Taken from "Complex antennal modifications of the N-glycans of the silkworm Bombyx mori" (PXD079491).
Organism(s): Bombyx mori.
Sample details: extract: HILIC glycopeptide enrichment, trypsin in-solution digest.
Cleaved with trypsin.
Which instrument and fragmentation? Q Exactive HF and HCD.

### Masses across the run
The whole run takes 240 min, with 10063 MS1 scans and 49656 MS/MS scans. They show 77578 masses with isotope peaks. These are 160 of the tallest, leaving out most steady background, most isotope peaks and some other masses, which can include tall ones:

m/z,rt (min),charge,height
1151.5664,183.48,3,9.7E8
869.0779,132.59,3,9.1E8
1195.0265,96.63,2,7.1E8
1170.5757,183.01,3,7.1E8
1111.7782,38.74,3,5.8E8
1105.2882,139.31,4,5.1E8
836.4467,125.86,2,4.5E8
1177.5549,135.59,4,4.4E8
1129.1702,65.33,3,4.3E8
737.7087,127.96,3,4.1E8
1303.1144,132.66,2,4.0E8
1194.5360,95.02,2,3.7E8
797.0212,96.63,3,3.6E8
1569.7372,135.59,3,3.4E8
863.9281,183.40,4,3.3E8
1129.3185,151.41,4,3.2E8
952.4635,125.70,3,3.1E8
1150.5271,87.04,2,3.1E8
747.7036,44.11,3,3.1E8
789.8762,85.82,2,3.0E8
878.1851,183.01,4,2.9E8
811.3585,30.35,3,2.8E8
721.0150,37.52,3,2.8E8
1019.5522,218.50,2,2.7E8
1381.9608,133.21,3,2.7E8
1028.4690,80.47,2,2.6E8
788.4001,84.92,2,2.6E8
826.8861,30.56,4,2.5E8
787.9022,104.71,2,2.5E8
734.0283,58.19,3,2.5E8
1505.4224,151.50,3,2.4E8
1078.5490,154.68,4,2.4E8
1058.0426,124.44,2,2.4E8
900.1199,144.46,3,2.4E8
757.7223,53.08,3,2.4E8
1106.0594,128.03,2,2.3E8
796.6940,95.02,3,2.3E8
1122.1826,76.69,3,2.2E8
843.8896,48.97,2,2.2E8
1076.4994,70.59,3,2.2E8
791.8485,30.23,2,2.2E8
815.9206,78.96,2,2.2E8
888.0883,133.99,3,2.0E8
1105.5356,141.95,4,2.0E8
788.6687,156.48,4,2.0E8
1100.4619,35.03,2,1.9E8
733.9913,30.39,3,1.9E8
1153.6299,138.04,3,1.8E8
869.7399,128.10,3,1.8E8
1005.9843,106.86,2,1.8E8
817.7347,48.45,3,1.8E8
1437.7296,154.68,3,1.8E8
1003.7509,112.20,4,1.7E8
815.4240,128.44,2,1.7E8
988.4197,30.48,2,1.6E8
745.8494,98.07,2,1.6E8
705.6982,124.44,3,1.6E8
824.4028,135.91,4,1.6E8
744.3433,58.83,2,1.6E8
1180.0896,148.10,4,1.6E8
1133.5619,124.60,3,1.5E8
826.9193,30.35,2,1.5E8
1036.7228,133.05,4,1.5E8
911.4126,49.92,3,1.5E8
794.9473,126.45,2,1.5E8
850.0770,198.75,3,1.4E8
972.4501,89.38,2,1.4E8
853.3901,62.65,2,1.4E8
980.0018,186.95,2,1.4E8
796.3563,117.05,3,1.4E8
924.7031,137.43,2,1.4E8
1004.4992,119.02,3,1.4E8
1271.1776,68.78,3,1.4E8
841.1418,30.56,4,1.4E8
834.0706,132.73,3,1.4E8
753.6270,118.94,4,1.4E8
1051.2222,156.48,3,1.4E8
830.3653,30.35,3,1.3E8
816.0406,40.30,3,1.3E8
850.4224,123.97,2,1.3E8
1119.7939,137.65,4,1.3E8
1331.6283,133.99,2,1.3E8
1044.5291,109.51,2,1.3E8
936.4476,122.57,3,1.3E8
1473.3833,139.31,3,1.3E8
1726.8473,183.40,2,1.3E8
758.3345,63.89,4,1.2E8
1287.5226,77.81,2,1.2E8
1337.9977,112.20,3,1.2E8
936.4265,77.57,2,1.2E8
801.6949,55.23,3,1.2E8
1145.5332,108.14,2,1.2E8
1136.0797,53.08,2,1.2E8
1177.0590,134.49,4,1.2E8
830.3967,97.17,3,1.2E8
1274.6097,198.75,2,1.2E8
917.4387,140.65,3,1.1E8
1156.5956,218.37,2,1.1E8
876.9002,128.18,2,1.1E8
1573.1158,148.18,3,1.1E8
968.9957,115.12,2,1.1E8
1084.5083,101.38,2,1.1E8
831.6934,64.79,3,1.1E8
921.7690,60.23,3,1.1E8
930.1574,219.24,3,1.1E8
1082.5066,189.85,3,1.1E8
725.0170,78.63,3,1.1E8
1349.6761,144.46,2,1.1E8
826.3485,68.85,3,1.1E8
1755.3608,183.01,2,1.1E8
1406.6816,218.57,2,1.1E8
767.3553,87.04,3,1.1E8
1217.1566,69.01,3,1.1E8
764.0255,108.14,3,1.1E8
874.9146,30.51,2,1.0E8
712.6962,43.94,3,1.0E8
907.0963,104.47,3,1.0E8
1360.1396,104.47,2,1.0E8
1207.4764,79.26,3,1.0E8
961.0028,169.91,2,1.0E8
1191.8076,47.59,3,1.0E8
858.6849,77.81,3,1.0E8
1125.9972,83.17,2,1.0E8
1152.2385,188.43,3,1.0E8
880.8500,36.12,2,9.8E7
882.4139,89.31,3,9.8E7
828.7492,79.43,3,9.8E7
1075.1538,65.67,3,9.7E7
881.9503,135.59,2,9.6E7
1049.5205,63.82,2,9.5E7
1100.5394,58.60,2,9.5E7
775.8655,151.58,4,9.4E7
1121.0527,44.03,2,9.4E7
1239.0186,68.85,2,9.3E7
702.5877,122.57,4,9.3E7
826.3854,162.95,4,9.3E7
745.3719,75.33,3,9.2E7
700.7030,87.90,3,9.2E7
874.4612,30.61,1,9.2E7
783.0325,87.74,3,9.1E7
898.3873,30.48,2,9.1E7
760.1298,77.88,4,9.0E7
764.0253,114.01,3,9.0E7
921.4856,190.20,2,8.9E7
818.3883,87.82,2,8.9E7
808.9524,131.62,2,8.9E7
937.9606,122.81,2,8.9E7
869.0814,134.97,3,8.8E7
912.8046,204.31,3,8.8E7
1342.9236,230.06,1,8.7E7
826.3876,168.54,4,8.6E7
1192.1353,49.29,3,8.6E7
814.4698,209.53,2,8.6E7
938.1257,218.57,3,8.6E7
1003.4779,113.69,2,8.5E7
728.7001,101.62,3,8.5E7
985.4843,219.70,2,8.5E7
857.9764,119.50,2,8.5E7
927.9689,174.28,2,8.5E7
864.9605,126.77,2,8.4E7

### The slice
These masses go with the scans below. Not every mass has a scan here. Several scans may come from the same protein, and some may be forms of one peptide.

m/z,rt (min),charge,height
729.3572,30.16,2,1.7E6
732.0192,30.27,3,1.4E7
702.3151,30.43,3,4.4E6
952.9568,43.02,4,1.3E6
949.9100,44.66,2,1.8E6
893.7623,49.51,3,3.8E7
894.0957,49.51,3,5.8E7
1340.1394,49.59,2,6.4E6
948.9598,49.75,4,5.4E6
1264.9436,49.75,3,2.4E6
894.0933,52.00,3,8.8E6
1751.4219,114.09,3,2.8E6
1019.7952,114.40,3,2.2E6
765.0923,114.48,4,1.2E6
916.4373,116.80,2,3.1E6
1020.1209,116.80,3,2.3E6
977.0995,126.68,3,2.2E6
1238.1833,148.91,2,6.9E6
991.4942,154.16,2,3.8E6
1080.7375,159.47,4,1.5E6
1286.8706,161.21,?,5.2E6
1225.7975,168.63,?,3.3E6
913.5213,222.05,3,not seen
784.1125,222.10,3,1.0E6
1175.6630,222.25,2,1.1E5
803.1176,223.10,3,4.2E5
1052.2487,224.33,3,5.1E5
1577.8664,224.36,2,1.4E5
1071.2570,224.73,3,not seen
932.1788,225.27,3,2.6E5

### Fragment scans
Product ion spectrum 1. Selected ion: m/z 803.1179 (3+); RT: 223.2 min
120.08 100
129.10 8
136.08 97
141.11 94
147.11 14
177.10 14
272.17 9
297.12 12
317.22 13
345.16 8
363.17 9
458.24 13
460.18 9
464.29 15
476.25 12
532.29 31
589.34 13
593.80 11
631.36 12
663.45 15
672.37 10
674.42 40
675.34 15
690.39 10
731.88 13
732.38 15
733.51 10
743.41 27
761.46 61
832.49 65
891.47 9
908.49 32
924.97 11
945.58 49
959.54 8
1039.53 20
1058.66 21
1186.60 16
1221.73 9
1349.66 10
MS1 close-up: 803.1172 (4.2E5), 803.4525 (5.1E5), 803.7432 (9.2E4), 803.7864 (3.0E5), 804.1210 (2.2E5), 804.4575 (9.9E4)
Peptide candidates: none found

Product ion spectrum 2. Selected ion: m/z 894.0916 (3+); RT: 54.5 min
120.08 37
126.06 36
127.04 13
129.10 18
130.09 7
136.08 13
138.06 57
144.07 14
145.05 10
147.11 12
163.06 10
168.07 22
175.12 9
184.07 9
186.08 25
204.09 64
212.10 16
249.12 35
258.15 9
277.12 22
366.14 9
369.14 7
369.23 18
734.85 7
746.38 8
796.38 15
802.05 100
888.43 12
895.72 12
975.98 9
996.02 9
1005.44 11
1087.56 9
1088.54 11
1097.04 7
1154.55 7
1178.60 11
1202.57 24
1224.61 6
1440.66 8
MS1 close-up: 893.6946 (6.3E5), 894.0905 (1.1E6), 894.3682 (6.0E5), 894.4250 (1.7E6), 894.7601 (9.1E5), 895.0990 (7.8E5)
Peptide candidates: {"FEPNNQN[Deamidated]QQINQHNNLNTQQQK": "less likely, 25%", "FEPNNQNQQIN[Deamidated]QHNNLNTQQQK": "less likely, 25%", "FEPNNQNQQ[Deamidated]INQHNNLNTQQQK": "less likely, 10%", "FEPNNQNQ[Deamidated]QINQHNNLNTQQQK": "less likely, 5%"}
The fragments leave the site open.
Source protein: RRM domain-containing protein (692965, A0A8R2HR57), if the peptide is right
Labelled peaks under the best match: [(120.08, "imm(F)"), (129.10, "y_1-H2O"), (130.09, "y_1-NH3"), (147.11, "y_1"), (249.12, "a_2"), (258.15, "y_2-NH3"), (277.12, "b_2"), (746.38, "y_6"), (802.05, "y_20^3+"), (975.98, "y_16^2+"), (1087.56, "y_9"), (1097.04, "y_18^2+"), (1202.57, "y_20^2+"), (1224.61, "y_10")]

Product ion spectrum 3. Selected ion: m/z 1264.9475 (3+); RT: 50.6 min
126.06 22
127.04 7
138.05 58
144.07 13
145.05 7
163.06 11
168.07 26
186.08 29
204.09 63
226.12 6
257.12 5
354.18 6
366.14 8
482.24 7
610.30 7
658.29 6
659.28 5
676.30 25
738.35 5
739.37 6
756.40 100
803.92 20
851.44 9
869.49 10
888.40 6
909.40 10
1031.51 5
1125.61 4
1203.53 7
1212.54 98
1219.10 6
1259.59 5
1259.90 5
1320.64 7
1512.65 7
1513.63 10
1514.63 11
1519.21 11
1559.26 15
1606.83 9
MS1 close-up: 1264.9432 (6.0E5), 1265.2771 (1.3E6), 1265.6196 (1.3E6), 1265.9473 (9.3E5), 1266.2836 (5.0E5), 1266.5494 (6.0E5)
Peptide candidates: {"METTNVPQSTNQQQQSQQQPQQQQQIPQQQQK": "about even, 60%"}
Source protein: RRM domain-containing protein (692965, A0A8R2HR57), if the peptide is right
Labelled peaks: [(354.18, "internal QQP"), (482.24, "internal QQQP"), (610.30, "internal PQQQQ"), (658.29, "b_6-H2O"), (659.28, "b_6-NH3"), (676.30, "b_6"), (739.37, "y_6-NH3"), (756.40, "y_6"), (803.92, "y_13^2+"), (869.49, "y_7"), (1125.61, "y_9"), (1203.53, "b_11"), (1559.26, "y_26^2+"), (1606.83, "y_13")]

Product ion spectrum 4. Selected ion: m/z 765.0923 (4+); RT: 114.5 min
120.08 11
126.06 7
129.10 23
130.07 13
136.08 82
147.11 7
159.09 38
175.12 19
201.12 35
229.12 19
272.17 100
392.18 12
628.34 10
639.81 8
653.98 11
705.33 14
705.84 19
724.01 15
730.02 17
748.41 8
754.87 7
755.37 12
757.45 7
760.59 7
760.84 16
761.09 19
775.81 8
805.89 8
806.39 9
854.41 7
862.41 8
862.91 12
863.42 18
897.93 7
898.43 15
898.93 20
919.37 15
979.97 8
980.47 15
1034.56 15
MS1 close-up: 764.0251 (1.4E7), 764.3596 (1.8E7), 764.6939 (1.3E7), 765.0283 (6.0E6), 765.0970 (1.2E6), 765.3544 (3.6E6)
Peptide candidates: {"KATLELTYNWGTESDDSSYHNGNSDPR": "about even, 60%"}
Source protein: Lactoylglutathione lyase (101743580, A0A8R2ANI6), if the peptide is right
Labelled peaks: [(136.08, "imm(Y)"), (159.09, "imm(W)"), (175.12, "y_1"), (272.17, "y_2"), (757.45, "b_7"), (760.59, "parent-H2O^4+"), (760.84, "parent-NH3^4+"), (761.09, "parent-NH3^4+ iso1"), (775.81, "y_14^2+"), (919.37, "y_17^2+"), (1034.56, "b_9")]

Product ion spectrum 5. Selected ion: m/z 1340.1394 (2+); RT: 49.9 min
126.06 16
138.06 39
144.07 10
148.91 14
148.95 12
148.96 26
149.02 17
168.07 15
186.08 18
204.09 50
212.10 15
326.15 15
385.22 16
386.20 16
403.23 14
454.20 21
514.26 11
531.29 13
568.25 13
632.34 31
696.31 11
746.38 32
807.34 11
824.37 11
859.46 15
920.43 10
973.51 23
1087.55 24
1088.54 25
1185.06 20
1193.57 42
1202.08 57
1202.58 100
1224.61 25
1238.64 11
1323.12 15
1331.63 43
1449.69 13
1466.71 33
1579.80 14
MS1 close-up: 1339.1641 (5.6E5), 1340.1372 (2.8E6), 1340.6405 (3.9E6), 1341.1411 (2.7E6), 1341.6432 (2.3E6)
Peptide candidates: {"FEPNNQNQQINQHNNLNTQQQK": "almost certain, 99%"}
Source protein: RRM domain-containing protein (692965, A0A8R2HR57)
Labelled peaks: [(212.10, "internal PN"), (326.15, "internal PNN"), (385.22, "y_3-H2O"), (386.20, "y_3-NH3"), (403.23, "y_3"), (454.20, "internal PNNQ"), (514.26, "y_4-NH3"), (531.29, "y_4"), (568.25, "internal PNNQN"), (632.34, "y_5"), (696.31, "internal PNNQNQ"), (746.38, "y_6"), (859.46, "y_7"), (973.51, "y_8"), (1087.55, "y_9"), (1193.57, "y_20-NH3^2+"), (1202.08, "y_20^2+"), (1202.58, "y_20^2+ iso1"), (1224.61, "y_10"), (1331.63, "parent-NH3^2+"), (1449.69, "y_12-NH3"), (1466.71, "y_12"), (1579.80, "y_13")]

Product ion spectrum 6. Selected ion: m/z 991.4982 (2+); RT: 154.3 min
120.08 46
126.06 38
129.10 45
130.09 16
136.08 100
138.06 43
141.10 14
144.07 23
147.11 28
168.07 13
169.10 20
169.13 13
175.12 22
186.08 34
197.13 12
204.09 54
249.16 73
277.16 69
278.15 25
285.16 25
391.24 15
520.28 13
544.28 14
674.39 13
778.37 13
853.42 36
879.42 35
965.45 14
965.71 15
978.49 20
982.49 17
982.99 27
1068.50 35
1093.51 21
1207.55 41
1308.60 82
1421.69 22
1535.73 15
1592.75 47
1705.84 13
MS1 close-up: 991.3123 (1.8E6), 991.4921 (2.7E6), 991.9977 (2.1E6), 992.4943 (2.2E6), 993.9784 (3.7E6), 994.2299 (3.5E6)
Peptide candidates: {"LYIGNLTNDVTEEEIMK": "almost certain, 99%"}
Source protein: RRM domain-containing protein (692965, A0A8R2HR57)
Labelled peaks: [(129.10, "y_1-H2O"), (130.09, "y_1-NH3"), (136.08, "imm(Y)"), (147.11, "y_1"), (249.16, "a_2"), (277.16, "b_2"), (278.15, "y_2"), (285.16, "internal IGN"), (391.24, "y_3"), (520.28, "y_4"), (544.28, "b_5-NH3"), (674.39, "b_6"), (778.37, "y_6"), (853.42, "y_15^2+"), (879.42, "y_7"), (978.49, "y_8"), (982.49, "parent-H2O^2+"), (982.99, "parent-NH3^2+"), (1093.51, "y_9"), (1207.55, "y_10"), (1308.60, "y_11"), (1421.69, "y_12"), (1535.73, "y_13"), (1592.75, "y_14"), (1705.84, "y_15")]

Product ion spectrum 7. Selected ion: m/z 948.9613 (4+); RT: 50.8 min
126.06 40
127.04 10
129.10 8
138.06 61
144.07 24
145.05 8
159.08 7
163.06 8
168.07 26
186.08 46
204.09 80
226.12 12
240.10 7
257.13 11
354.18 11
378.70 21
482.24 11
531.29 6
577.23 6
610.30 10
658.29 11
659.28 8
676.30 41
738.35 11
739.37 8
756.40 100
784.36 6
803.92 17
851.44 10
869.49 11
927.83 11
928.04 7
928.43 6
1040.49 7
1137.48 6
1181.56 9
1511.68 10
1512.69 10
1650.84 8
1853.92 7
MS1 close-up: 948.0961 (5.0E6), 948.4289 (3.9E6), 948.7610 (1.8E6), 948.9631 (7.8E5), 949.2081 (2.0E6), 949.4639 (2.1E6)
Peptide candidates: {"METTNVPQSTNQQQQSQQQPQQQQQIPQQQQK": "about even, 60%"}
Source protein: RRM domain-containing protein (692965, A0A8R2HR57), if the peptide is right
Labelled peaks: [(129.10, "y_1-H2O"), (354.18, "internal QQP"), (378.70, "y_6^2+"), (482.24, "internal QQQP"), (531.29, "y_4"), (577.23, "b_5"), (610.30, "internal PQQQQ"), (658.29, "b_6-H2O"), (659.28, "b_6-NH3"), (676.30, "b_6"), (738.35, "internal PQQQQQ"), (739.37, "y_6-NH3"), (756.40, "y_6"), (803.92, "y_13^2+"), (869.49, "y_7")]

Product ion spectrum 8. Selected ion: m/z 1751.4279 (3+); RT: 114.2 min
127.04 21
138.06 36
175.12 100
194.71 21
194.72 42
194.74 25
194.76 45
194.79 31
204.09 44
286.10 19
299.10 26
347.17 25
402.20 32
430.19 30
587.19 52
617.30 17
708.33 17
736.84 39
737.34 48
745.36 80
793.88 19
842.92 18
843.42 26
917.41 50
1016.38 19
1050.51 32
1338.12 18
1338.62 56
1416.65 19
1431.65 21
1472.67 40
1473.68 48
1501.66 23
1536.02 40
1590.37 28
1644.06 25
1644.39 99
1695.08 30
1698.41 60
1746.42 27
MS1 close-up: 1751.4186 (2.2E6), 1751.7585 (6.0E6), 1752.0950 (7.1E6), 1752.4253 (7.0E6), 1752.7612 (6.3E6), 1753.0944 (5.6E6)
Peptide candidates: unknown

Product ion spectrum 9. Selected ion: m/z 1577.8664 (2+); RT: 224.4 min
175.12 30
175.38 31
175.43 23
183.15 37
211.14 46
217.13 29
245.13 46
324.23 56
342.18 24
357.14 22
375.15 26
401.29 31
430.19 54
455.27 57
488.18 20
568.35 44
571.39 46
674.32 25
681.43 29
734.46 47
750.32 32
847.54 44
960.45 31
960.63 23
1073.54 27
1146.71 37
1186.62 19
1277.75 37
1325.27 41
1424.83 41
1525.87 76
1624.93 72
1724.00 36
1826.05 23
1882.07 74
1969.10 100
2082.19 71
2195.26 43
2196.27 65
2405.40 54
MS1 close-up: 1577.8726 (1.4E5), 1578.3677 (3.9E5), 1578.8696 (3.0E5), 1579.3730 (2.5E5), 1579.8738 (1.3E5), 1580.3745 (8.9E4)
Peptide candidates: {"STEGMPFPIILSGTVVTFMWLLYGIILR": "almost certain, 99%"}
Source protein: Sugar transporter SWEET (A0A8R2DMV2)
Labelled peaks: [(175.12, "y_1"), (183.15, "internal PI-CO"), (211.14, "internal PI"), (217.13, "internal PF-CO"), (245.13, "internal PF"), (324.23, "internal PII"), (342.18, "internal PFP"), (357.14, "b_4-H2O"), (375.15, "b_4"), (401.29, "y_3"), (455.27, "internal PFPI"), (488.18, "b_5-H2O"), (568.35, "internal PFPII"), (571.39, "y_5"), (681.43, "internal PFPIIL"), (734.46, "y_6"), (750.32, "b_7"), (847.54, "y_7"), (960.45, "b_9"), (960.63, "y_8"), (1073.54, "b_10"), (1146.71, "y_9"), (1186.62, "b_11"), (1277.75, "y_10"), (1325.27, "y_23^2+"), (1424.83, "y_11"), (1525.87, "y_12"), (1624.93, "y_13"), (1724.00, "y_14"), (1882.07, "y_16"), (1969.10, "y_17"), (2082.19, "y_18"), (2195.26, "y_19"), (2196.27, "y_19 iso1"), (2405.40, "y_21")]

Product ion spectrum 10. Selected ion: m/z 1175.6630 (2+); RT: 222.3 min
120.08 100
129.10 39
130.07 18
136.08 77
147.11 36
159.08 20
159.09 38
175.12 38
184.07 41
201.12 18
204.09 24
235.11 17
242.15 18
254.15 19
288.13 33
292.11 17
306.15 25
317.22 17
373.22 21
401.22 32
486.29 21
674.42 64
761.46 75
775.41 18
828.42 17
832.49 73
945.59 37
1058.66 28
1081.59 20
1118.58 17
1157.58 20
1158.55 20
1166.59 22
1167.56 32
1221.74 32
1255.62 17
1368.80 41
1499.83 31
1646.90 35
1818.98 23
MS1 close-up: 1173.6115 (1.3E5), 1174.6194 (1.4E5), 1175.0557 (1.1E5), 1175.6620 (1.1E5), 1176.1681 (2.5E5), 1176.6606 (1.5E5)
Peptide candidates: {"FGTIITAFMFYLIASPLFGLK": "almost certain, 99%"}
Source protein: Sugar transporter SWEET (A0A8R2DMV2)
Labelled peaks: [(120.08, "imm(F)"), (129.10, "y_1-H2O"), (136.08, "imm(Y)"), (147.11, "y_1"), (159.08, "internal GT"), (288.13, "b_3-H2O"), (306.15, "b_3"), (317.22, "y_3"), (401.22, "b_4-H2O"), (674.42, "y_6"), (761.46, "y_7"), (832.49, "y_8"), (945.59, "y_9"), (1058.66, "y_10"), (1221.74, "y_11"), (1368.80, "y_12"), (1499.83, "y_13"), (1646.90, "y_14"), (1818.98, "y_16")]

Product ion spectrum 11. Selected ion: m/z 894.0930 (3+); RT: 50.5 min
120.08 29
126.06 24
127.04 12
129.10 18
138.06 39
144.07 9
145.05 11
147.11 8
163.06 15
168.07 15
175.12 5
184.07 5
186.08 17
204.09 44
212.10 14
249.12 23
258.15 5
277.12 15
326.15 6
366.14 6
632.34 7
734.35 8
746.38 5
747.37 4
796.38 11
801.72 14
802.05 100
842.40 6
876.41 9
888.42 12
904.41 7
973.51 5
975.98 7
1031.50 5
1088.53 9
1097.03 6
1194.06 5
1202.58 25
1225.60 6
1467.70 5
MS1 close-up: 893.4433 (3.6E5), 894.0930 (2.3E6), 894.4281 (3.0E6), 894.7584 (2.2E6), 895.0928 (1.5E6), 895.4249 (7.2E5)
Relative to scan 5, this peptide measures about 0.99 Da heavier. The peaks in common include scan 5's y_5, y_6 and y_8. Moved by the same mass, divided by the ion's charge: that scan's y_9 to 1088.53, y_10 to 1225.60, y_12 to 1467.70, y_20^2+ to 1202.58.
Peptide candidates: {"FEPNNQNQQINQHN[Deamidated]NLNTQQQK": "more likely than not, 80%"}
Source protein: RRM domain-containing protein (692965, A0A8R2HR57), if the peptide is right
Labelled peaks: [(120.08, "imm(F)"), (129.10, "y_1-H2O"), (147.11, "y_1"), (249.12, "a_2"), (258.15, "y_2-NH3"), (277.12, "b_2"), (326.15, "internal PNN"), (632.34, "y_5"), (734.35, "y_12^2+"), (746.38, "y_6"), (802.05, "y_20^3+"), (888.42, "parent-NH3^3+"), (973.51, "y_8"), (975.98, "y_16^2+"), (1031.50, "y_17-NH3^2+"), (1088.53, "y_9"), (1097.03, "y_18^2+"), (1194.06, "y_20-NH3^2+"), (1202.58, "y_20^2+"), (1225.60, "y_10"), (1467.70, "y_12")]

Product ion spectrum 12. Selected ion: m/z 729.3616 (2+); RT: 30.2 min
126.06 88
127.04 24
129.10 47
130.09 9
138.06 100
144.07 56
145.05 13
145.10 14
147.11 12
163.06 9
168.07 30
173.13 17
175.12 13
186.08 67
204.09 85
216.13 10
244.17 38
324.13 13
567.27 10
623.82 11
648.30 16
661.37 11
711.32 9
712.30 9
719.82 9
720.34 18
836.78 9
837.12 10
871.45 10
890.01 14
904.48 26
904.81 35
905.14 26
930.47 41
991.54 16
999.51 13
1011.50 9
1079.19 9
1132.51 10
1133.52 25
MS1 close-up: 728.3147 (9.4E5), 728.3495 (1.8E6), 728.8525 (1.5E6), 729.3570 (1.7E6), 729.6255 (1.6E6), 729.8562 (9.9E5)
Peptide candidates: {"SNQQQQQQNQPK as its M+2 isotope": "less likely, 25%", "KSVEC[Carbamidomethyl]VC[Carbamidomethyl]LAFSR as its M+2 isotope": "less likely, 5%"}
More than one sequence is compatible with the scan.
Source protein: RRM domain-containing protein (692965, A0A8R2HR57), if the peptide is right
Labelled peaks under the best match: [(129.10, "y_1-H2O"), (130.09, "y_1-NH3"), (147.11, "y_1"), (244.17, "y_2")]

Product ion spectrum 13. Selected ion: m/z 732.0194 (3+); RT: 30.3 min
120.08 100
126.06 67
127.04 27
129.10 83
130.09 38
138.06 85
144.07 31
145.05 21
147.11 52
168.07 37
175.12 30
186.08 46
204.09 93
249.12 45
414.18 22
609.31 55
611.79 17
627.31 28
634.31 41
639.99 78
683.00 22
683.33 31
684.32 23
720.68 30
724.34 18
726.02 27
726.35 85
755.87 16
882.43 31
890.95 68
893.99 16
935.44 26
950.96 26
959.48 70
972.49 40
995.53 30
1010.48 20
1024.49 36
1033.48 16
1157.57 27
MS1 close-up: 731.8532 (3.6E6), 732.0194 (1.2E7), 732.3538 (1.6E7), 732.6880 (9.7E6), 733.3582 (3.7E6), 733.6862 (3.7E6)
Peptide candidates: {"FEHNRPQQGQGGQRPSNEK": "highly likely, 90%"}
Source protein: RRM domain-containing protein (692965, A0A8R2HR57)
Labelled peaks: [(120.08, "imm(F)"), (129.10, "y_1-H2O"), (130.09, "y_1-NH3"), (147.11, "y_1"), (249.12, "a_2"), (414.18, "b_3"), (611.79, "b_10^2+"), (634.31, "y_12-H2O^2+"), (639.99, "y_17^3+"), (683.00, "y_18^3+"), (683.33, "y_18^3+ iso1"), (684.32, "b_5"), (726.02, "parent-H2O^3+"), (726.35, "parent-NH3^3+"), (755.87, "y_14^2+"), (882.43, "y_16-NH3^2+"), (890.95, "y_16^2+"), (959.48, "y_17^2+"), (972.49, "y_9"), (1024.49, "b_18^2+"), (1157.57, "y_11")]

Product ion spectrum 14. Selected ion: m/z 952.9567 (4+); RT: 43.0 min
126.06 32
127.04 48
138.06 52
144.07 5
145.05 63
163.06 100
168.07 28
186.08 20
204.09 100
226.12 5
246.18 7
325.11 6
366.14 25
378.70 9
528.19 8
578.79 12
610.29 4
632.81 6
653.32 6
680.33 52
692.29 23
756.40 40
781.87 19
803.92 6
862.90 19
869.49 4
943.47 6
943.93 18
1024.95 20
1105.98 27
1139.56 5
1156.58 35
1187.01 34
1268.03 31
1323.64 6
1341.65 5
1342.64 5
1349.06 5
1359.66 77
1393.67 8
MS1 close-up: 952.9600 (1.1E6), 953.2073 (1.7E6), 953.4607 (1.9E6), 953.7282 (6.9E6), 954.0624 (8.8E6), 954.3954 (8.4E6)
Peptide candidates: {"M[Oxidation]ETTNVPQSTNQQQQSQQQPQQQQQIPQQQQK": "about even, 60%"}
Source protein: RRM domain-containing protein (692965, A0A8R2HR57), if the peptide is right
Labelled peaks: [(378.70, "y_6^2+"), (692.29, "b_6"), (756.40, "y_6"), (803.92, "y_13^2+"), (869.49, "y_7")]

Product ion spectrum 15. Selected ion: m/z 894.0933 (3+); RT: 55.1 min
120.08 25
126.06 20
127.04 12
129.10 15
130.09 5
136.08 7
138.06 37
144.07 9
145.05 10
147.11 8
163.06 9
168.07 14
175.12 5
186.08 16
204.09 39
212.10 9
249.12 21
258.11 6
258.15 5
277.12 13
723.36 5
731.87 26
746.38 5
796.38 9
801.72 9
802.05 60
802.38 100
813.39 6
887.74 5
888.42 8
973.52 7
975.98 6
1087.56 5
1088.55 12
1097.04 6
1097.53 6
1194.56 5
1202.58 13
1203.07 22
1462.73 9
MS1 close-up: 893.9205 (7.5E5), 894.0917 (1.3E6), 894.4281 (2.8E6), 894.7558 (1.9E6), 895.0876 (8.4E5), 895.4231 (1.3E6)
Peptide candidates: {"FEPNNQNQQIN[Deamidated]QHNNLNTQQQK": "less likely, 25%", "FEPNNQN[Deamidated]QQINQHNNLNTQQQK": "less likely, 25%", "FEPNNQNQQINQHN[Deamidated]NLNTQQQK": "less likely, 10%", "FEPNNQNQQ[Deamidated]INQHNNLNTQQQK": "less likely, 10%"}
The fragments leave the site open.
Source protein: RRM domain-containing protein (692965, A0A8R2HR57), if the peptide is right
Labelled peaks under the best match: [(120.08, "imm(F)"), (129.10, "y_1-H2O"), (130.09, "y_1-NH3"), (147.11, "y_1"), (249.12, "a_2"), (258.15, "y_2-NH3"), (277.12, "b_2"), (746.38, "y_6"), (802.05, "y_20^3+"), (802.38, "y_20^3+ iso1"), (888.42, "parent-NH3^3+"), (973.52, "y_8"), (975.98, "y_16^2+"), (1087.56, "y_9"), (1097.04, "y_18^2+"), (1194.56, "b_20-H2O^2+"), (1202.58, "y_20^2+"), (1203.07, "y_20^2+ iso1")]

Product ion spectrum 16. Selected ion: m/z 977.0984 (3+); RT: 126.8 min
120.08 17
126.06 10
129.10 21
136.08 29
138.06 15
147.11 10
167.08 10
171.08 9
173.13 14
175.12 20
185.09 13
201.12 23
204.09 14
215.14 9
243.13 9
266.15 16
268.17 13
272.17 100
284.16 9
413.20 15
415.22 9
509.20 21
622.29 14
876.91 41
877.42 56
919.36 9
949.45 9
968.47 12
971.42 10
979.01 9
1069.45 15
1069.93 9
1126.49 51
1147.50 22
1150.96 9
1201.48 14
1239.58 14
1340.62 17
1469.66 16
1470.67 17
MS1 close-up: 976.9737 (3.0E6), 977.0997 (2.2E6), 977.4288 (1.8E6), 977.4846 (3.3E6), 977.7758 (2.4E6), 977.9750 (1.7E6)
Peptide candidates: {"ATLELTYNWGTESDDSSYHNGNSDPR": "about even, 60%"}
Source protein: Lactoylglutathione lyase (101743580, A0A8R2ANI6), if the peptide is right
Labelled peaks: [(136.08, "imm(Y)"), (175.12, "y_1"), (268.17, "b_3-H2O"), (272.17, "y_2"), (415.22, "b_4"), (919.36, "y_17^2+"), (971.42, "parent-NH3^3+"), (1150.96, "y_20^2+"), (1201.48, "y_21^2+")]
Probable second peptide in the scan: SLPSVETLGC[Carbamidomethyl]TSVIC[Carbamidomethyl]SDK (2+), giving y_1 147.11, b_2 201.12, y_4 509.20, y_5 622.29, y_10 1126.49, y_11 1239.58, y_12 1340.62, y_13 1469.66

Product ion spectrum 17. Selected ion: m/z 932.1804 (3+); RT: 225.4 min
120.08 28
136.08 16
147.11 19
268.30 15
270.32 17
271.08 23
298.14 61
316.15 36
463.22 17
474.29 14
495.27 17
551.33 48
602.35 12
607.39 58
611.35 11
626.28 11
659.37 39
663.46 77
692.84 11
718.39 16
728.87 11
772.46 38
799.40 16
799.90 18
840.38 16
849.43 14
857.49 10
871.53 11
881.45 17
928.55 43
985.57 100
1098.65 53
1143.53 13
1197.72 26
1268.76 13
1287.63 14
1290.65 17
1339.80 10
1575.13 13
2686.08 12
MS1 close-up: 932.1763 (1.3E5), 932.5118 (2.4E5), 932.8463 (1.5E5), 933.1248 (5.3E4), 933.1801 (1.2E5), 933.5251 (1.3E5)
Peptide candidates: {"DSLFYDVFGVVAAAAAVIGGVIGQEVVK": "almost certain, 99%"}
Source protein: SUMO-1 activating enzyme (733026, Q1HPK7)
Labelled peaks: [(120.08, "imm(F)"), (136.08, "imm(Y)"), (147.11, "y_1"), (298.14, "b_3-H2O"), (316.15, "b_3"), (463.22, "b_4"), (474.29, "y_4"), (602.35, "y_5"), (626.28, "b_5"), (659.37, "y_6"), (772.46, "y_7"), (840.38, "b_7"), (871.53, "y_8"), (928.55, "y_9"), (985.57, "y_10"), (1098.65, "y_11"), (1143.53, "b_10"), (1197.72, "y_12"), (1268.76, "y_13"), (1339.80, "y_14")]

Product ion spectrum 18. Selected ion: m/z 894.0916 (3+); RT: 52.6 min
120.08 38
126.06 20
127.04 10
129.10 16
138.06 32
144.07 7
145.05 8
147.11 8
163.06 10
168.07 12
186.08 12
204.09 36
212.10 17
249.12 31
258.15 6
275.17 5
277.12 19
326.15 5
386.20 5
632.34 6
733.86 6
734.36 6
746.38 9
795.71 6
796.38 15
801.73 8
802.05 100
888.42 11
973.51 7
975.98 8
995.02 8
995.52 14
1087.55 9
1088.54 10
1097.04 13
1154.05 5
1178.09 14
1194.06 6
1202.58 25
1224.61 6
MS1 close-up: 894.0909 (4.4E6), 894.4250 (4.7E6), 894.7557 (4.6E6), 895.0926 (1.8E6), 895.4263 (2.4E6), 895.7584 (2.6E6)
Peptide candidates: {"FEPNNQN[Deamidated]QQINQHNNLNTQQQK": "about even, 40%", "FEPNNQNQQ[Deamidated]INQHNNLNTQQQK": "less likely, 15%", "FEPNNQNQQIN[Deamidated]QHNNLNTQQQK": "less likely, 15%", "FEPNNQNQ[Deamidated]QINQHNNLNTQQQK": "less likely, 10%"}
The fragments leave the site open.
Source protein: RRM domain-containing protein (692965, A0A8R2HR57), if the peptide is right
Labelled peaks under the best match: [(120.08, "imm(F)"), (129.10, "y_1-H2O"), (147.11, "y_1"), (249.12, "a_2"), (258.15, "y_2-NH3"), (275.17, "y_2"), (277.12, "b_2"), (326.15, "internal PNN"), (386.20, "y_3-NH3"), (632.34, "y_5"), (733.86, "y_12^2+"), (734.36, "y_12^2+ iso1"), (746.38, "y_6"), (802.05, "y_20^3+"), (888.42, "parent-NH3^3+"), (973.51, "y_8"), (975.98, "y_16^2+"), (1087.55, "y_9"), (1154.05, "y_19^2+"), (1194.06, "y_20-NH3^2+"), (1202.58, "y_20^2+"), (1224.61, "y_10")]

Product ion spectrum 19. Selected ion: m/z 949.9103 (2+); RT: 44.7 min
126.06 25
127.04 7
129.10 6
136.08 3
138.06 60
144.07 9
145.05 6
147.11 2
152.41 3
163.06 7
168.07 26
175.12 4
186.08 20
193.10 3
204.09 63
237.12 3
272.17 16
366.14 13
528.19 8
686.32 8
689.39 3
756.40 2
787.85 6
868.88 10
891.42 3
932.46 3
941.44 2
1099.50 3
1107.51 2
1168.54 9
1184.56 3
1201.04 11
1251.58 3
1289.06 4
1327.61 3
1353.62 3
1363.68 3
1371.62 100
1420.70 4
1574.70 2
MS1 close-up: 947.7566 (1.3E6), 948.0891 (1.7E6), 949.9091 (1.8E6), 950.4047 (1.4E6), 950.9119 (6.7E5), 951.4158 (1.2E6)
Peptide candidates: {"TYGVN[Glycan:HexNAc2Hex2]C[Carbamidomethyl]TTPR": "highly likely, 90%"}
Source protein: Sema domain-containing protein (A0A8R1WK73)
Labelled peaks: [(136.08, "imm(Y)"), (138.06, "HexNAc fragment"), (144.07, "HexNAc fragment"), (168.07, "HexNAc-2H2O"), (175.12, "y_1"), (186.08, "HexNAc-H2O"), (204.09, "HexNAc"), (237.12, "a_2"), (272.17, "y_2"), (366.14, "HexHexNAc"), (528.19, "Hex2HexNAc"), (686.32, "Y1^2+"), (787.85, "Y2^2+"), (868.88, "Y3^2+"), (1168.54, "Y0"), (1371.62, "Y1"), (1574.70, "Y2")]

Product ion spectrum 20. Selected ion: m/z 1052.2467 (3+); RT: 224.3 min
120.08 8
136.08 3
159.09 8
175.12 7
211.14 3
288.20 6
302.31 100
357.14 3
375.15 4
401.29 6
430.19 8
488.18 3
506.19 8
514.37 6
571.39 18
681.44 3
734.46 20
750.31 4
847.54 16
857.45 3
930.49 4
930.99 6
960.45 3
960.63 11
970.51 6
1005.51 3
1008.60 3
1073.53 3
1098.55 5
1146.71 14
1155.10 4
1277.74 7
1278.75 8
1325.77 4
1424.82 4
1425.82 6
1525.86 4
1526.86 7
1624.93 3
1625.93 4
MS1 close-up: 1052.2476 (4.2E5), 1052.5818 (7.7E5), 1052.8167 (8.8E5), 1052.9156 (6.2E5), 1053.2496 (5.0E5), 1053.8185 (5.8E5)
The same neutral mass as scan 9, in a different charge state and at about the same time. The peaks in common include that scan's y_6, y_7, y_8, y_9, y_10, y_11, y_12 and y_13.
Peptide candidates: {"STEGMPFPIILSGTVVTFMWLLYGIILR": "almost certain, 99%"}
Source protein: Sugar transporter SWEET (A0A8R2DMV2)
Labelled peaks: [(120.08, "imm(F)"), (136.08, "imm(Y)"), (159.09, "imm(W)"), (175.12, "y_1"), (211.14, "internal PI"), (288.20, "y_2"), (357.14, "b_4-H2O"), (375.15, "b_4"), (401.29, "y_3"), (488.18, "b_5-H2O"), (506.19, "b_5"), (514.37, "y_4"), (571.39, "y_5"), (681.44, "internal PFPIIL"), (734.46, "y_6"), (750.31, "b_7"), (847.54, "y_7"), (960.45, "b_9"), (960.63, "y_8"), (1073.53, "b_10"), (1146.71, "y_9"), (1277.74, "y_10"), (1278.75, "y_10 iso1"), (1424.82, "y_11"), (1425.82, "y_11 iso1"), (1525.86, "y_12"), (1526.86, "y_12 iso1"), (1624.93, "y_13"), (1625.93, "y_13 iso1")]

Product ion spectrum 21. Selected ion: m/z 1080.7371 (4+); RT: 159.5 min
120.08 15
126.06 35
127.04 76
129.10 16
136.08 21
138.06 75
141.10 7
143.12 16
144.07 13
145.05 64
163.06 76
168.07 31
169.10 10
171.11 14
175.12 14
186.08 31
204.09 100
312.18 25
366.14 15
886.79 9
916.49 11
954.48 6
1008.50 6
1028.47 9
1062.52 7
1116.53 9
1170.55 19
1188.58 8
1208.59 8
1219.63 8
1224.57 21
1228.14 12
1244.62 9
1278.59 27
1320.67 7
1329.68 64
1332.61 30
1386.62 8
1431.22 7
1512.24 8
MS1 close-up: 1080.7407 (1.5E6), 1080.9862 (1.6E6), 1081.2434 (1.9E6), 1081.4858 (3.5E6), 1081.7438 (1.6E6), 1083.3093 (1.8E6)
Peptide candidates: unassigned

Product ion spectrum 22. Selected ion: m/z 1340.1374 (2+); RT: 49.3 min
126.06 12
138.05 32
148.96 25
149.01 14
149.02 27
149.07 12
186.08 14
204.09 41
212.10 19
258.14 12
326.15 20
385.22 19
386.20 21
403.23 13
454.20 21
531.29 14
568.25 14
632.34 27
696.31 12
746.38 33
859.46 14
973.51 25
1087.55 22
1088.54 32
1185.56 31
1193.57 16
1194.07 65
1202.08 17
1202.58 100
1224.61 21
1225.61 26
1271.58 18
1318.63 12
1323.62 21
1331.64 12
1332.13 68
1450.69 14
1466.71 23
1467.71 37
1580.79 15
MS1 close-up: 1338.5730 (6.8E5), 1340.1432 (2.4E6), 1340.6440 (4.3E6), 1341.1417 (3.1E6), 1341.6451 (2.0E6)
The same precursor as scan 5. The peaks in common include that scan's y_5, y_6, y_7, y_8, y_9, y_10, y_12 and y_20^2+.
Peptide candidates: {"FEPNNQNQQINQHNNLNTQQQK": "highly likely, 90%"}
Source protein: RRM domain-containing protein (692965, A0A8R2HR57)
Labelled peaks: [(258.14, "y_2-NH3"), (326.15, "internal PNN"), (385.22, "y_3-H2O"), (386.20, "y_3-NH3"), (403.23, "y_3"), (454.20, "internal PNNQ"), (531.29, "y_4"), (568.25, "internal PNNQN"), (632.34, "y_5"), (696.31, "internal PNNQNQ"), (746.38, "y_6"), (859.46, "y_7"), (973.51, "y_8"), (1087.55, "y_9"), (1193.57, "y_20-NH3^2+"), (1202.08, "y_20^2+"), (1224.61, "y_10"), (1225.61, "y_10 iso1"), (1466.71, "y_12"), (1467.71, "y_12 iso1")]

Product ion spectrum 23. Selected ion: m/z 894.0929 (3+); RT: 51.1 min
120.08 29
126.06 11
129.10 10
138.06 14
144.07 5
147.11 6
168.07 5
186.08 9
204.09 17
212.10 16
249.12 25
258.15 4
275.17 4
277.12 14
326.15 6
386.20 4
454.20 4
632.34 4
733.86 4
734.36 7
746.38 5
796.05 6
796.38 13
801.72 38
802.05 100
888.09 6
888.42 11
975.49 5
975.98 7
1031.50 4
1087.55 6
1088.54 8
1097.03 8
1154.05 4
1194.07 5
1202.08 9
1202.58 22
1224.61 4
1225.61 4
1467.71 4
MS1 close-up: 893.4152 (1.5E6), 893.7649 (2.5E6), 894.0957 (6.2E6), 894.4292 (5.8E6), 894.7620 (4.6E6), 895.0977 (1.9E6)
Peptide candidates: {"FEPNNQNQQIN[Deamidated]QHNNLNTQQQK": "less likely, 35%", "FEPNNQNQQINQHN[Deamidated]NLNTQQQK": "less likely, 15%", "FEPNNQNQQINQHNN[Deamidated]LNTQQQK": "less likely, 15%", "FEPNNQNQQINQ[Deamidated]HNNLNTQQQK": "less likely, 10%"}
The fragments leave the site open.
Source protein: RRM domain-containing protein (692965, A0A8R2HR57), if the peptide is right
Labelled peaks under the best match: [(120.08, "imm(F)"), (129.10, "y_1-H2O"), (147.11, "y_1"), (249.12, "a_2"), (258.15, "y_2-NH3"), (275.17, "y_2"), (277.12, "b_2"), (326.15, "internal PNN"), (386.20, "y_3-NH3"), (454.20, "internal PNNQ"), (632.34, "y_5"), (734.36, "y_12^2+"), (746.38, "y_6"), (802.05, "y_20^3+"), (888.09, "parent-H2O^3+"), (888.42, "parent-NH3^3+"), (975.98, "y_16^2+"), (1031.50, "y_17-NH3^2+"), (1087.55, "y_9"), (1097.03, "y_18^2+"), (1154.05, "y_19^2+"), (1194.07, "y_20-NH3^2+"), (1202.58, "y_20^2+"), (1224.61, "y_10"), (1225.61, "y_10 iso1"), (1467.71, "y_12")]

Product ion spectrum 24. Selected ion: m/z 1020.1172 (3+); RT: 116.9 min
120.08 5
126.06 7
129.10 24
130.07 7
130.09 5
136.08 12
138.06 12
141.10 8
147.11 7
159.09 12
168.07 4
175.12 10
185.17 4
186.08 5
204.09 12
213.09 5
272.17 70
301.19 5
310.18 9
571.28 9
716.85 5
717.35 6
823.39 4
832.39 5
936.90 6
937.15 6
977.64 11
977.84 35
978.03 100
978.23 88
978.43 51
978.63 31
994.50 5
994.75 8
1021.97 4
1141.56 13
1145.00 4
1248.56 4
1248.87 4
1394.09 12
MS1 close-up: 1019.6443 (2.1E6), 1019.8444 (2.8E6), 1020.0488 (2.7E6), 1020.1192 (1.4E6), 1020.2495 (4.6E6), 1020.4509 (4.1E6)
Peptide candidates: not identified

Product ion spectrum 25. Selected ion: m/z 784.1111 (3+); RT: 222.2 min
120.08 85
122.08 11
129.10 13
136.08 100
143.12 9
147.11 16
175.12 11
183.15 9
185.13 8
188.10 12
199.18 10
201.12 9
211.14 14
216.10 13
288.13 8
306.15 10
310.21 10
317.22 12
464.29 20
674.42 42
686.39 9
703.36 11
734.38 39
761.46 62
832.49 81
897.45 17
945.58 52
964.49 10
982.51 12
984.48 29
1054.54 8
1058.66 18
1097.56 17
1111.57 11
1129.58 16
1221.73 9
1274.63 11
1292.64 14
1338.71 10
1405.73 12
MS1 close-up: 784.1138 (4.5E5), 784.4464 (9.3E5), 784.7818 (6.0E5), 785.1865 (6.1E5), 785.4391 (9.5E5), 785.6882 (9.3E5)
Same neutral mass as scan 10, in a different charge state and at about the same time. The peaks in common include that scan's y_1, y_3, y_6, y_7, y_8, y_9, y_10 and y_11.
Peptide candidates: {"FGTIITAFMFYLIASPLFGLK": "almost certain, 99%"}
Source protein: Sugar transporter SWEET (A0A8R2DMV2)
Labelled peaks: [(120.08, "imm(F)"), (129.10, "y_1-H2O"), (136.08, "imm(Y)"), (147.11, "y_1"), (183.15, "internal PL-CO"), (185.13, "internal IA"), (211.14, "internal PL"), (288.13, "b_3-H2O"), (306.15, "b_3"), (317.22, "y_3"), (464.29, "y_4"), (674.42, "y_6"), (686.39, "b_7-H2O"), (761.46, "y_7"), (832.49, "y_8"), (945.58, "y_9"), (964.49, "b_9-H2O"), (982.51, "b_9"), (1058.66, "y_10"), (1111.57, "b_10-H2O"), (1129.58, "b_10"), (1221.73, "y_11"), (1274.63, "b_11-H2O"), (1292.64, "b_11"), (1405.73, "b_12")]

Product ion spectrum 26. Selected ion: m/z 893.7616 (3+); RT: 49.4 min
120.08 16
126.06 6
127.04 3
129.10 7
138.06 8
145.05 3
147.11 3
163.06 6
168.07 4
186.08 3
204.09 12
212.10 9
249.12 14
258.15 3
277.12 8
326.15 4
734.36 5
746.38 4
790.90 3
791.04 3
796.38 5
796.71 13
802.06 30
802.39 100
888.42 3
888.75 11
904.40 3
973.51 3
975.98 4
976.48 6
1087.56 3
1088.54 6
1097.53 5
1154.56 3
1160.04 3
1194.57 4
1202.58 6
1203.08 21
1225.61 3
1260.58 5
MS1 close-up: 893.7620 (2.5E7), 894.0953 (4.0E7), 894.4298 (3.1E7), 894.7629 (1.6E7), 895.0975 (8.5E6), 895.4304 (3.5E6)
The same neutral mass as scan 5, at another charge. The peaks in common include that scan's y_6, y_8 and y_9.
Peptide candidates: {"FEPNNQNQQINQHNNLNTQQQK": "about even, 60%"}
Source protein: RRM domain-containing protein (692965, A0A8R2HR57), if the peptide is right
Labelled peaks: [(120.08, "imm(F)"), (129.10, "y_1-H2O"), (147.11, "y_1"), (249.12, "a_2"), (258.15, "y_2-NH3"), (277.12, "b_2"), (746.38, "y_6"), (973.51, "y_8"), (1087.56, "y_9")]

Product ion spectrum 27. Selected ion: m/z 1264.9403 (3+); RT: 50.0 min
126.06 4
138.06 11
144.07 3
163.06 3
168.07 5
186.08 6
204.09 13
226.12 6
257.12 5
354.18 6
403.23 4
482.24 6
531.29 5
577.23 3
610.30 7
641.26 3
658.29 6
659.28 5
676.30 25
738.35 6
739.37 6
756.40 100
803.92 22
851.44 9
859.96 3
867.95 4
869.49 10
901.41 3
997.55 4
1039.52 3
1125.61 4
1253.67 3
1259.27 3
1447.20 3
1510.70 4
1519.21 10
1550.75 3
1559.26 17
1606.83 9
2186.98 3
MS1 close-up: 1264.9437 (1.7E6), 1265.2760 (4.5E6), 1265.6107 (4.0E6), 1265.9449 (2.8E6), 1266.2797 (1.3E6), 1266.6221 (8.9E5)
Peptide candidates: {"METTNVPQSTNQQQQSQQQPQQQQQIPQQQQK": "highly likely, 90%"}
Source protein: RRM domain-containing protein (692965, A0A8R2HR57)
Labelled peaks: [(226.12, "internal PQ"), (257.12, "internal QQ"), (354.18, "internal QQP"), (403.23, "y_3"), (482.24, "internal QQQP"), (531.29, "y_4"), (577.23, "b_5"), (610.30, "internal PQQQQ"), (658.29, "b_6-H2O"), (659.28, "b_6-NH3"), (676.30, "b_6"), (738.35, "internal PQQQQQ"), (739.37, "y_6-NH3"), (756.40, "y_6"), (803.92, "y_13^2+"), (867.95, "y_14^2+"), (869.49, "y_7"), (901.41, "b_8"), (997.55, "y_8"), (1039.52, "y_17^2+"), (1125.61, "y_9"), (1253.67, "y_10"), (1259.27, "parent-NH3^3+"), (1550.75, "y_26-NH3^2+"), (1559.26, "y_26^2+"), (1606.83, "y_13"), (2186.98, "b_19")]

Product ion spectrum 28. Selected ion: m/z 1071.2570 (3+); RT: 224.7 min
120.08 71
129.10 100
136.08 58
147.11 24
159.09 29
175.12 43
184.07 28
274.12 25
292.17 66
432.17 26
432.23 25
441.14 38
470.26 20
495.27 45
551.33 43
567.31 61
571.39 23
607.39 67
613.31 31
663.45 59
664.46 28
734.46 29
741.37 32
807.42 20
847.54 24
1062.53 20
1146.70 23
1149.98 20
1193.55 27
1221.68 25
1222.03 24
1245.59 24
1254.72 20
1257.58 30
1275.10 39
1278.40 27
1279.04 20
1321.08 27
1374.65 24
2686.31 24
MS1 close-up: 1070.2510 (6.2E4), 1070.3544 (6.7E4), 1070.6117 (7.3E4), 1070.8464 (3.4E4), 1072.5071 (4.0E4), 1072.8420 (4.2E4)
Peptide candidates: {"[Carbamidomethyl]-STEGMPFPIILSGTVVTFMWLLYGIILR": "less likely, 35%"}
Source protein: Sugar transporter SWEET (A0A8R2DMV2), if the peptide is right
Labelled peaks: [(120.08, "imm(F)"), (136.08, "imm(Y)"), (159.09, "imm(W)"), (175.12, "y_1"), (432.17, "b_4"), (571.39, "y_5"), (734.46, "y_6"), (847.54, "y_7"), (1146.70, "y_9")]

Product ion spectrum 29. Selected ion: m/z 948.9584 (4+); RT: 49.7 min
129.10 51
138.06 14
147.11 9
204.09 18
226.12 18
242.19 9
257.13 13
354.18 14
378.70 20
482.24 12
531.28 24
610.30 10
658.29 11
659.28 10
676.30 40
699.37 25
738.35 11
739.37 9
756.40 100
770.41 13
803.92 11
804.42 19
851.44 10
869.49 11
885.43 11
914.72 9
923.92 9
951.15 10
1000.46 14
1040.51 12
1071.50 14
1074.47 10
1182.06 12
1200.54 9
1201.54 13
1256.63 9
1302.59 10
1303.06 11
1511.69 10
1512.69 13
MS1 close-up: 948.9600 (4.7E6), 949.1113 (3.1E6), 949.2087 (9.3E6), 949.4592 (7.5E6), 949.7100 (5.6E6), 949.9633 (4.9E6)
The same neutral mass as scan 27, in a different charge state and at about the same time. The peaks in common include scan 27's b_6, y_6, y_7 and y_13^2+.
Peptide candidates: {"METTNVPQSTNQQQQSQQQPQQQQQIPQQQQK": "about even, 60%"}
Source protein: RRM domain-containing protein (692965, A0A8R2HR57), if the peptide is right
Labelled peaks: [(129.10, "y_1-H2O"), (147.11, "y_1"), (354.18, "internal QQP"), (378.70, "y_6^2+"), (482.24, "internal QQQP"), (610.30, "internal PQQQQ"), (658.29, "b_6-H2O"), (659.28, "b_6-NH3"), (676.30, "b_6"), (738.35, "internal PQQQQQ"), (756.40, "y_6"), (803.92, "y_13^2+"), (804.42, "y_13^2+ iso1"), (869.49, "y_7")]
Probable second peptide in the scan: LKENVEGDDSKEEATEADDAPAPESAK (3+), giving b_2 242.19, y_5 531.28, y_7 699.37, b_7 770.41, b_8 885.43, b_9 1000.46, y_11 1071.50, y_12 1200.54

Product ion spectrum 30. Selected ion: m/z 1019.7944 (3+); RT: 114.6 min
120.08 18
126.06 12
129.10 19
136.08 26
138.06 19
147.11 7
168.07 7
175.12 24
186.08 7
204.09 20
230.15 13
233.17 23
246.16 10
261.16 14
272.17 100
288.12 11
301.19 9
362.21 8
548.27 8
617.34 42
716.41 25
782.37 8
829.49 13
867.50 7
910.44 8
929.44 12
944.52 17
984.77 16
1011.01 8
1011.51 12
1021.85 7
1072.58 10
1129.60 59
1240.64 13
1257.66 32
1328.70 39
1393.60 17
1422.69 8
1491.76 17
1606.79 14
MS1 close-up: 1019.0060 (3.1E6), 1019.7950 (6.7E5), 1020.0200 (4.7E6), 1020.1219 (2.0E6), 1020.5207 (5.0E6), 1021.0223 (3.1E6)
Peptide candidates: {"KATLELTYNWGTESDDSSYHNGNSDPR": "about even, 60%"}
Source protein: Lactoylglutathione lyase (101743580, A0A8R2ANI6), if the peptide is right
Labelled peaks: [(136.08, "imm(Y)"), (175.12, "y_1"), (272.17, "y_2"), (288.12, "internal GTE"), (301.19, "b_3"), (1393.60, "b_25^2+")]

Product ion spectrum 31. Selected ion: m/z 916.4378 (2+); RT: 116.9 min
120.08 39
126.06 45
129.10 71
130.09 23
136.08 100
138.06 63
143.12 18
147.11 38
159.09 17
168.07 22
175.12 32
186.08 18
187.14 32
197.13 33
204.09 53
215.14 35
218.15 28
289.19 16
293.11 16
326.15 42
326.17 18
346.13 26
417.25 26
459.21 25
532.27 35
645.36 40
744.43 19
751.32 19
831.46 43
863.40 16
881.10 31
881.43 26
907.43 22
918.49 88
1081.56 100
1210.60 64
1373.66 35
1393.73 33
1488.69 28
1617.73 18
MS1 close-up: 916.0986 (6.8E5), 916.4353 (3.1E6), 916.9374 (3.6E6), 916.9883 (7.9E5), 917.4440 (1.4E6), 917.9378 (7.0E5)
Peptide candidates: {"LTEDYEYSSVLDQAAK": "almost certain, 99%"}
Source protein: PH domain-containing protein (A0A8R2QYH7)
Labelled peaks: [(129.10, "y_1-H2O"), (130.09, "y_1-NH3"), (136.08, "imm(Y)"), (147.11, "y_1"), (187.14, "a_2"), (197.13, "b_2-H2O"), (215.14, "b_2"), (218.15, "y_2"), (289.19, "y_3"), (293.11, "internal YE"), (326.17, "b_3-H2O"), (346.13, "internal TED"), (417.25, "y_4"), (459.21, "b_4"), (532.27, "y_5"), (645.36, "y_6"), (744.43, "y_7"), (751.32, "b_6"), (831.46, "y_8"), (907.43, "parent-H2O^2+"), (918.49, "y_9"), (1081.56, "y_10"), (1210.60, "y_11"), (1373.66, "y_12"), (1488.69, "y_13"), (1617.73, "y_14")]

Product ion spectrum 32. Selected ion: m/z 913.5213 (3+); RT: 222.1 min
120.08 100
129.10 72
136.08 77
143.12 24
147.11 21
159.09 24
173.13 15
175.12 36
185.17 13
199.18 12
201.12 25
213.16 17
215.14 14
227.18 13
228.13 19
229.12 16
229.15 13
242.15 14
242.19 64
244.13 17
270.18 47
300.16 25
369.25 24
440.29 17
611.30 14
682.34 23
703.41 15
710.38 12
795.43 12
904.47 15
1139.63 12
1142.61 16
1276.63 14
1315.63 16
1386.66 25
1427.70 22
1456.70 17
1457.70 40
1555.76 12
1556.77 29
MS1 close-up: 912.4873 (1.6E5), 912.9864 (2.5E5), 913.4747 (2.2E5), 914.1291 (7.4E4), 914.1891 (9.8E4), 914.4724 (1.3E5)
Peptide candidates: {"GIGIMPFLGGVVMTILNLQYGYILR": "about even, 45%"}
Source protein: Sugar transporter SWEET (A0A8R2DMV2), if the peptide is right
Labelled peaks: [(120.08, "imm(F)"), (136.08, "imm(Y)"), (143.12, "a_2"), (175.12, "y_1"), (228.13, "b_3"), (1139.63, "y_9")]

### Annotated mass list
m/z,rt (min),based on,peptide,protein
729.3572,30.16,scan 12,SNQQQQQQNQPK as its M+2 isotope (only a guess),"RRM domain-containing protein (A0A8R2HR57), if the peptide is right"
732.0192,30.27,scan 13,FEHNRPQQGQGGQRPSNEK,RRM domain-containing protein (A0A8R2HR57)
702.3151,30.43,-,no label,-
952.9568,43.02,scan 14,M[Oxidation]ETTNVPQSTNQQQQSQQQPQQQQQIPQQQQK (uncertain),"RRM domain-containing protein (A0A8R2HR57), if the peptide is right"
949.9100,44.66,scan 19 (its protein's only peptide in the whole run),TYGVN[Glycan:HexNAc2Hex2]C[Carbamidomethyl]TTPR,Sema domain-containing protein (A0A8R1WK73) (rests on one peptide)
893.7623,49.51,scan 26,FEPNNQNQQINQHNNLNTQQQK (uncertain),"RRM domain-containing protein (A0A8R2HR57), if the peptide is right"
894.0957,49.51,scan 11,FEPNNQNQQINQHN[Deamidated]NLNTQQQK (uncertain),"RRM domain-containing protein (A0A8R2HR57), if the peptide is right"
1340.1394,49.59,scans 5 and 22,FEPNNQNQQINQHNNLNTQQQK,RRM domain-containing protein (A0A8R2HR57)
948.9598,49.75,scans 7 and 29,METTNVPQSTNQQQQSQQQPQQQQQIPQQQQK (uncertain),"RRM domain-containing protein (A0A8R2HR57), if the peptide is right"
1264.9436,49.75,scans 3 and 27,METTNVPQSTNQQQQSQQQPQQQQQIPQQQQK,RRM domain-containing protein (A0A8R2HR57)
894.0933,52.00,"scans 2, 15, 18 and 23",FEPNNQN[Deamidated]QQINQHNNLNTQQQK (only a guess),"RRM domain-containing protein (A0A8R2HR57), if the peptide is right"
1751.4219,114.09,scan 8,no label,-
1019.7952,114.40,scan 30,KATLELTYNWGTESDDSSYHNGNSDPR (uncertain),"Lactoylglutathione lyase (A0A8R2ANI6), if the peptide is right"
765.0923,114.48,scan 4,KATLELTYNWGTESDDSSYHNGNSDPR (uncertain),"Lactoylglutathione lyase (A0A8R2ANI6), if the peptide is right"
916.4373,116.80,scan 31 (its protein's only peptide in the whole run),LTEDYEYSSVLDQAAK,PH domain-containing protein (A0A8R2QYH7) (rests on one peptide)
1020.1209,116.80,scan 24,no label,-
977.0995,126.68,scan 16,ATLELTYNWGTESDDSSYHNGNSDPR (uncertain),"Lactoylglutathione lyase (A0A8R2ANI6), if the peptide is right"
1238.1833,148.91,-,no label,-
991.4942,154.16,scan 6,LYIGNLTNDVTEEEIMK,RRM domain-containing protein (A0A8R2HR57)
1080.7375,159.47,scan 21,no label,-
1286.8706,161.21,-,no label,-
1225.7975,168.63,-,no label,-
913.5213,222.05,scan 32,GIGIMPFLGGVVMTILNLQYGYILR (only a guess),"Sugar transporter SWEET (A0A8R2DMV2), if the peptide is right"
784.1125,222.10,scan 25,FGTIITAFMFYLIASPLFGLK,Sugar transporter SWEET (A0A8R2DMV2)
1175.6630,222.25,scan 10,FGTIITAFMFYLIASPLFGLK,Sugar transporter SWEET (A0A8R2DMV2)
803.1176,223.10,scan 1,no label,-
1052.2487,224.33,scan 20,STEGMPFPIILSGTVVTFMWLLYGIILR,Sugar transporter SWEET (A0A8R2DMV2)
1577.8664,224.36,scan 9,STEGMPFPIILSGTVVTFMWLLYGIILR,Sugar transporter SWEET (A0A8R2DMV2)
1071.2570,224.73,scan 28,[Carbamidomethyl]-STEGMPFPIILSGTVVTFMWLLYGIILR (only a guess),"Sugar transporter SWEET (A0A8R2DMV2), if the peptide is right"
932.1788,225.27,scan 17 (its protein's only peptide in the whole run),DSLFYDVFGVVAAAAAVIGGVIGQEVVK,SUMO-1 activating enzyme (Q1HPK7) (rests on one peptide)

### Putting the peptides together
- Scans 5, 6, 13, 22 and 27: 4 peptides of RRM domain-containing protein (692965, A0A8R2HR57). These scans cover residues 39-57, 90-121, 149-170 and 276-292 of its 652 residues. Scans 2, 3, 7, 11, 12, 14, 15, 18, 23, 26 and 29 may belong here too.
- Scans 9, 10, 20 and 25: 2 peptides of Sugar transporter SWEET (A0A8R2DMV2). These scans cover residues 131-151 and 158-185 of its 228 residues. Scans 28 and 32 may belong here too.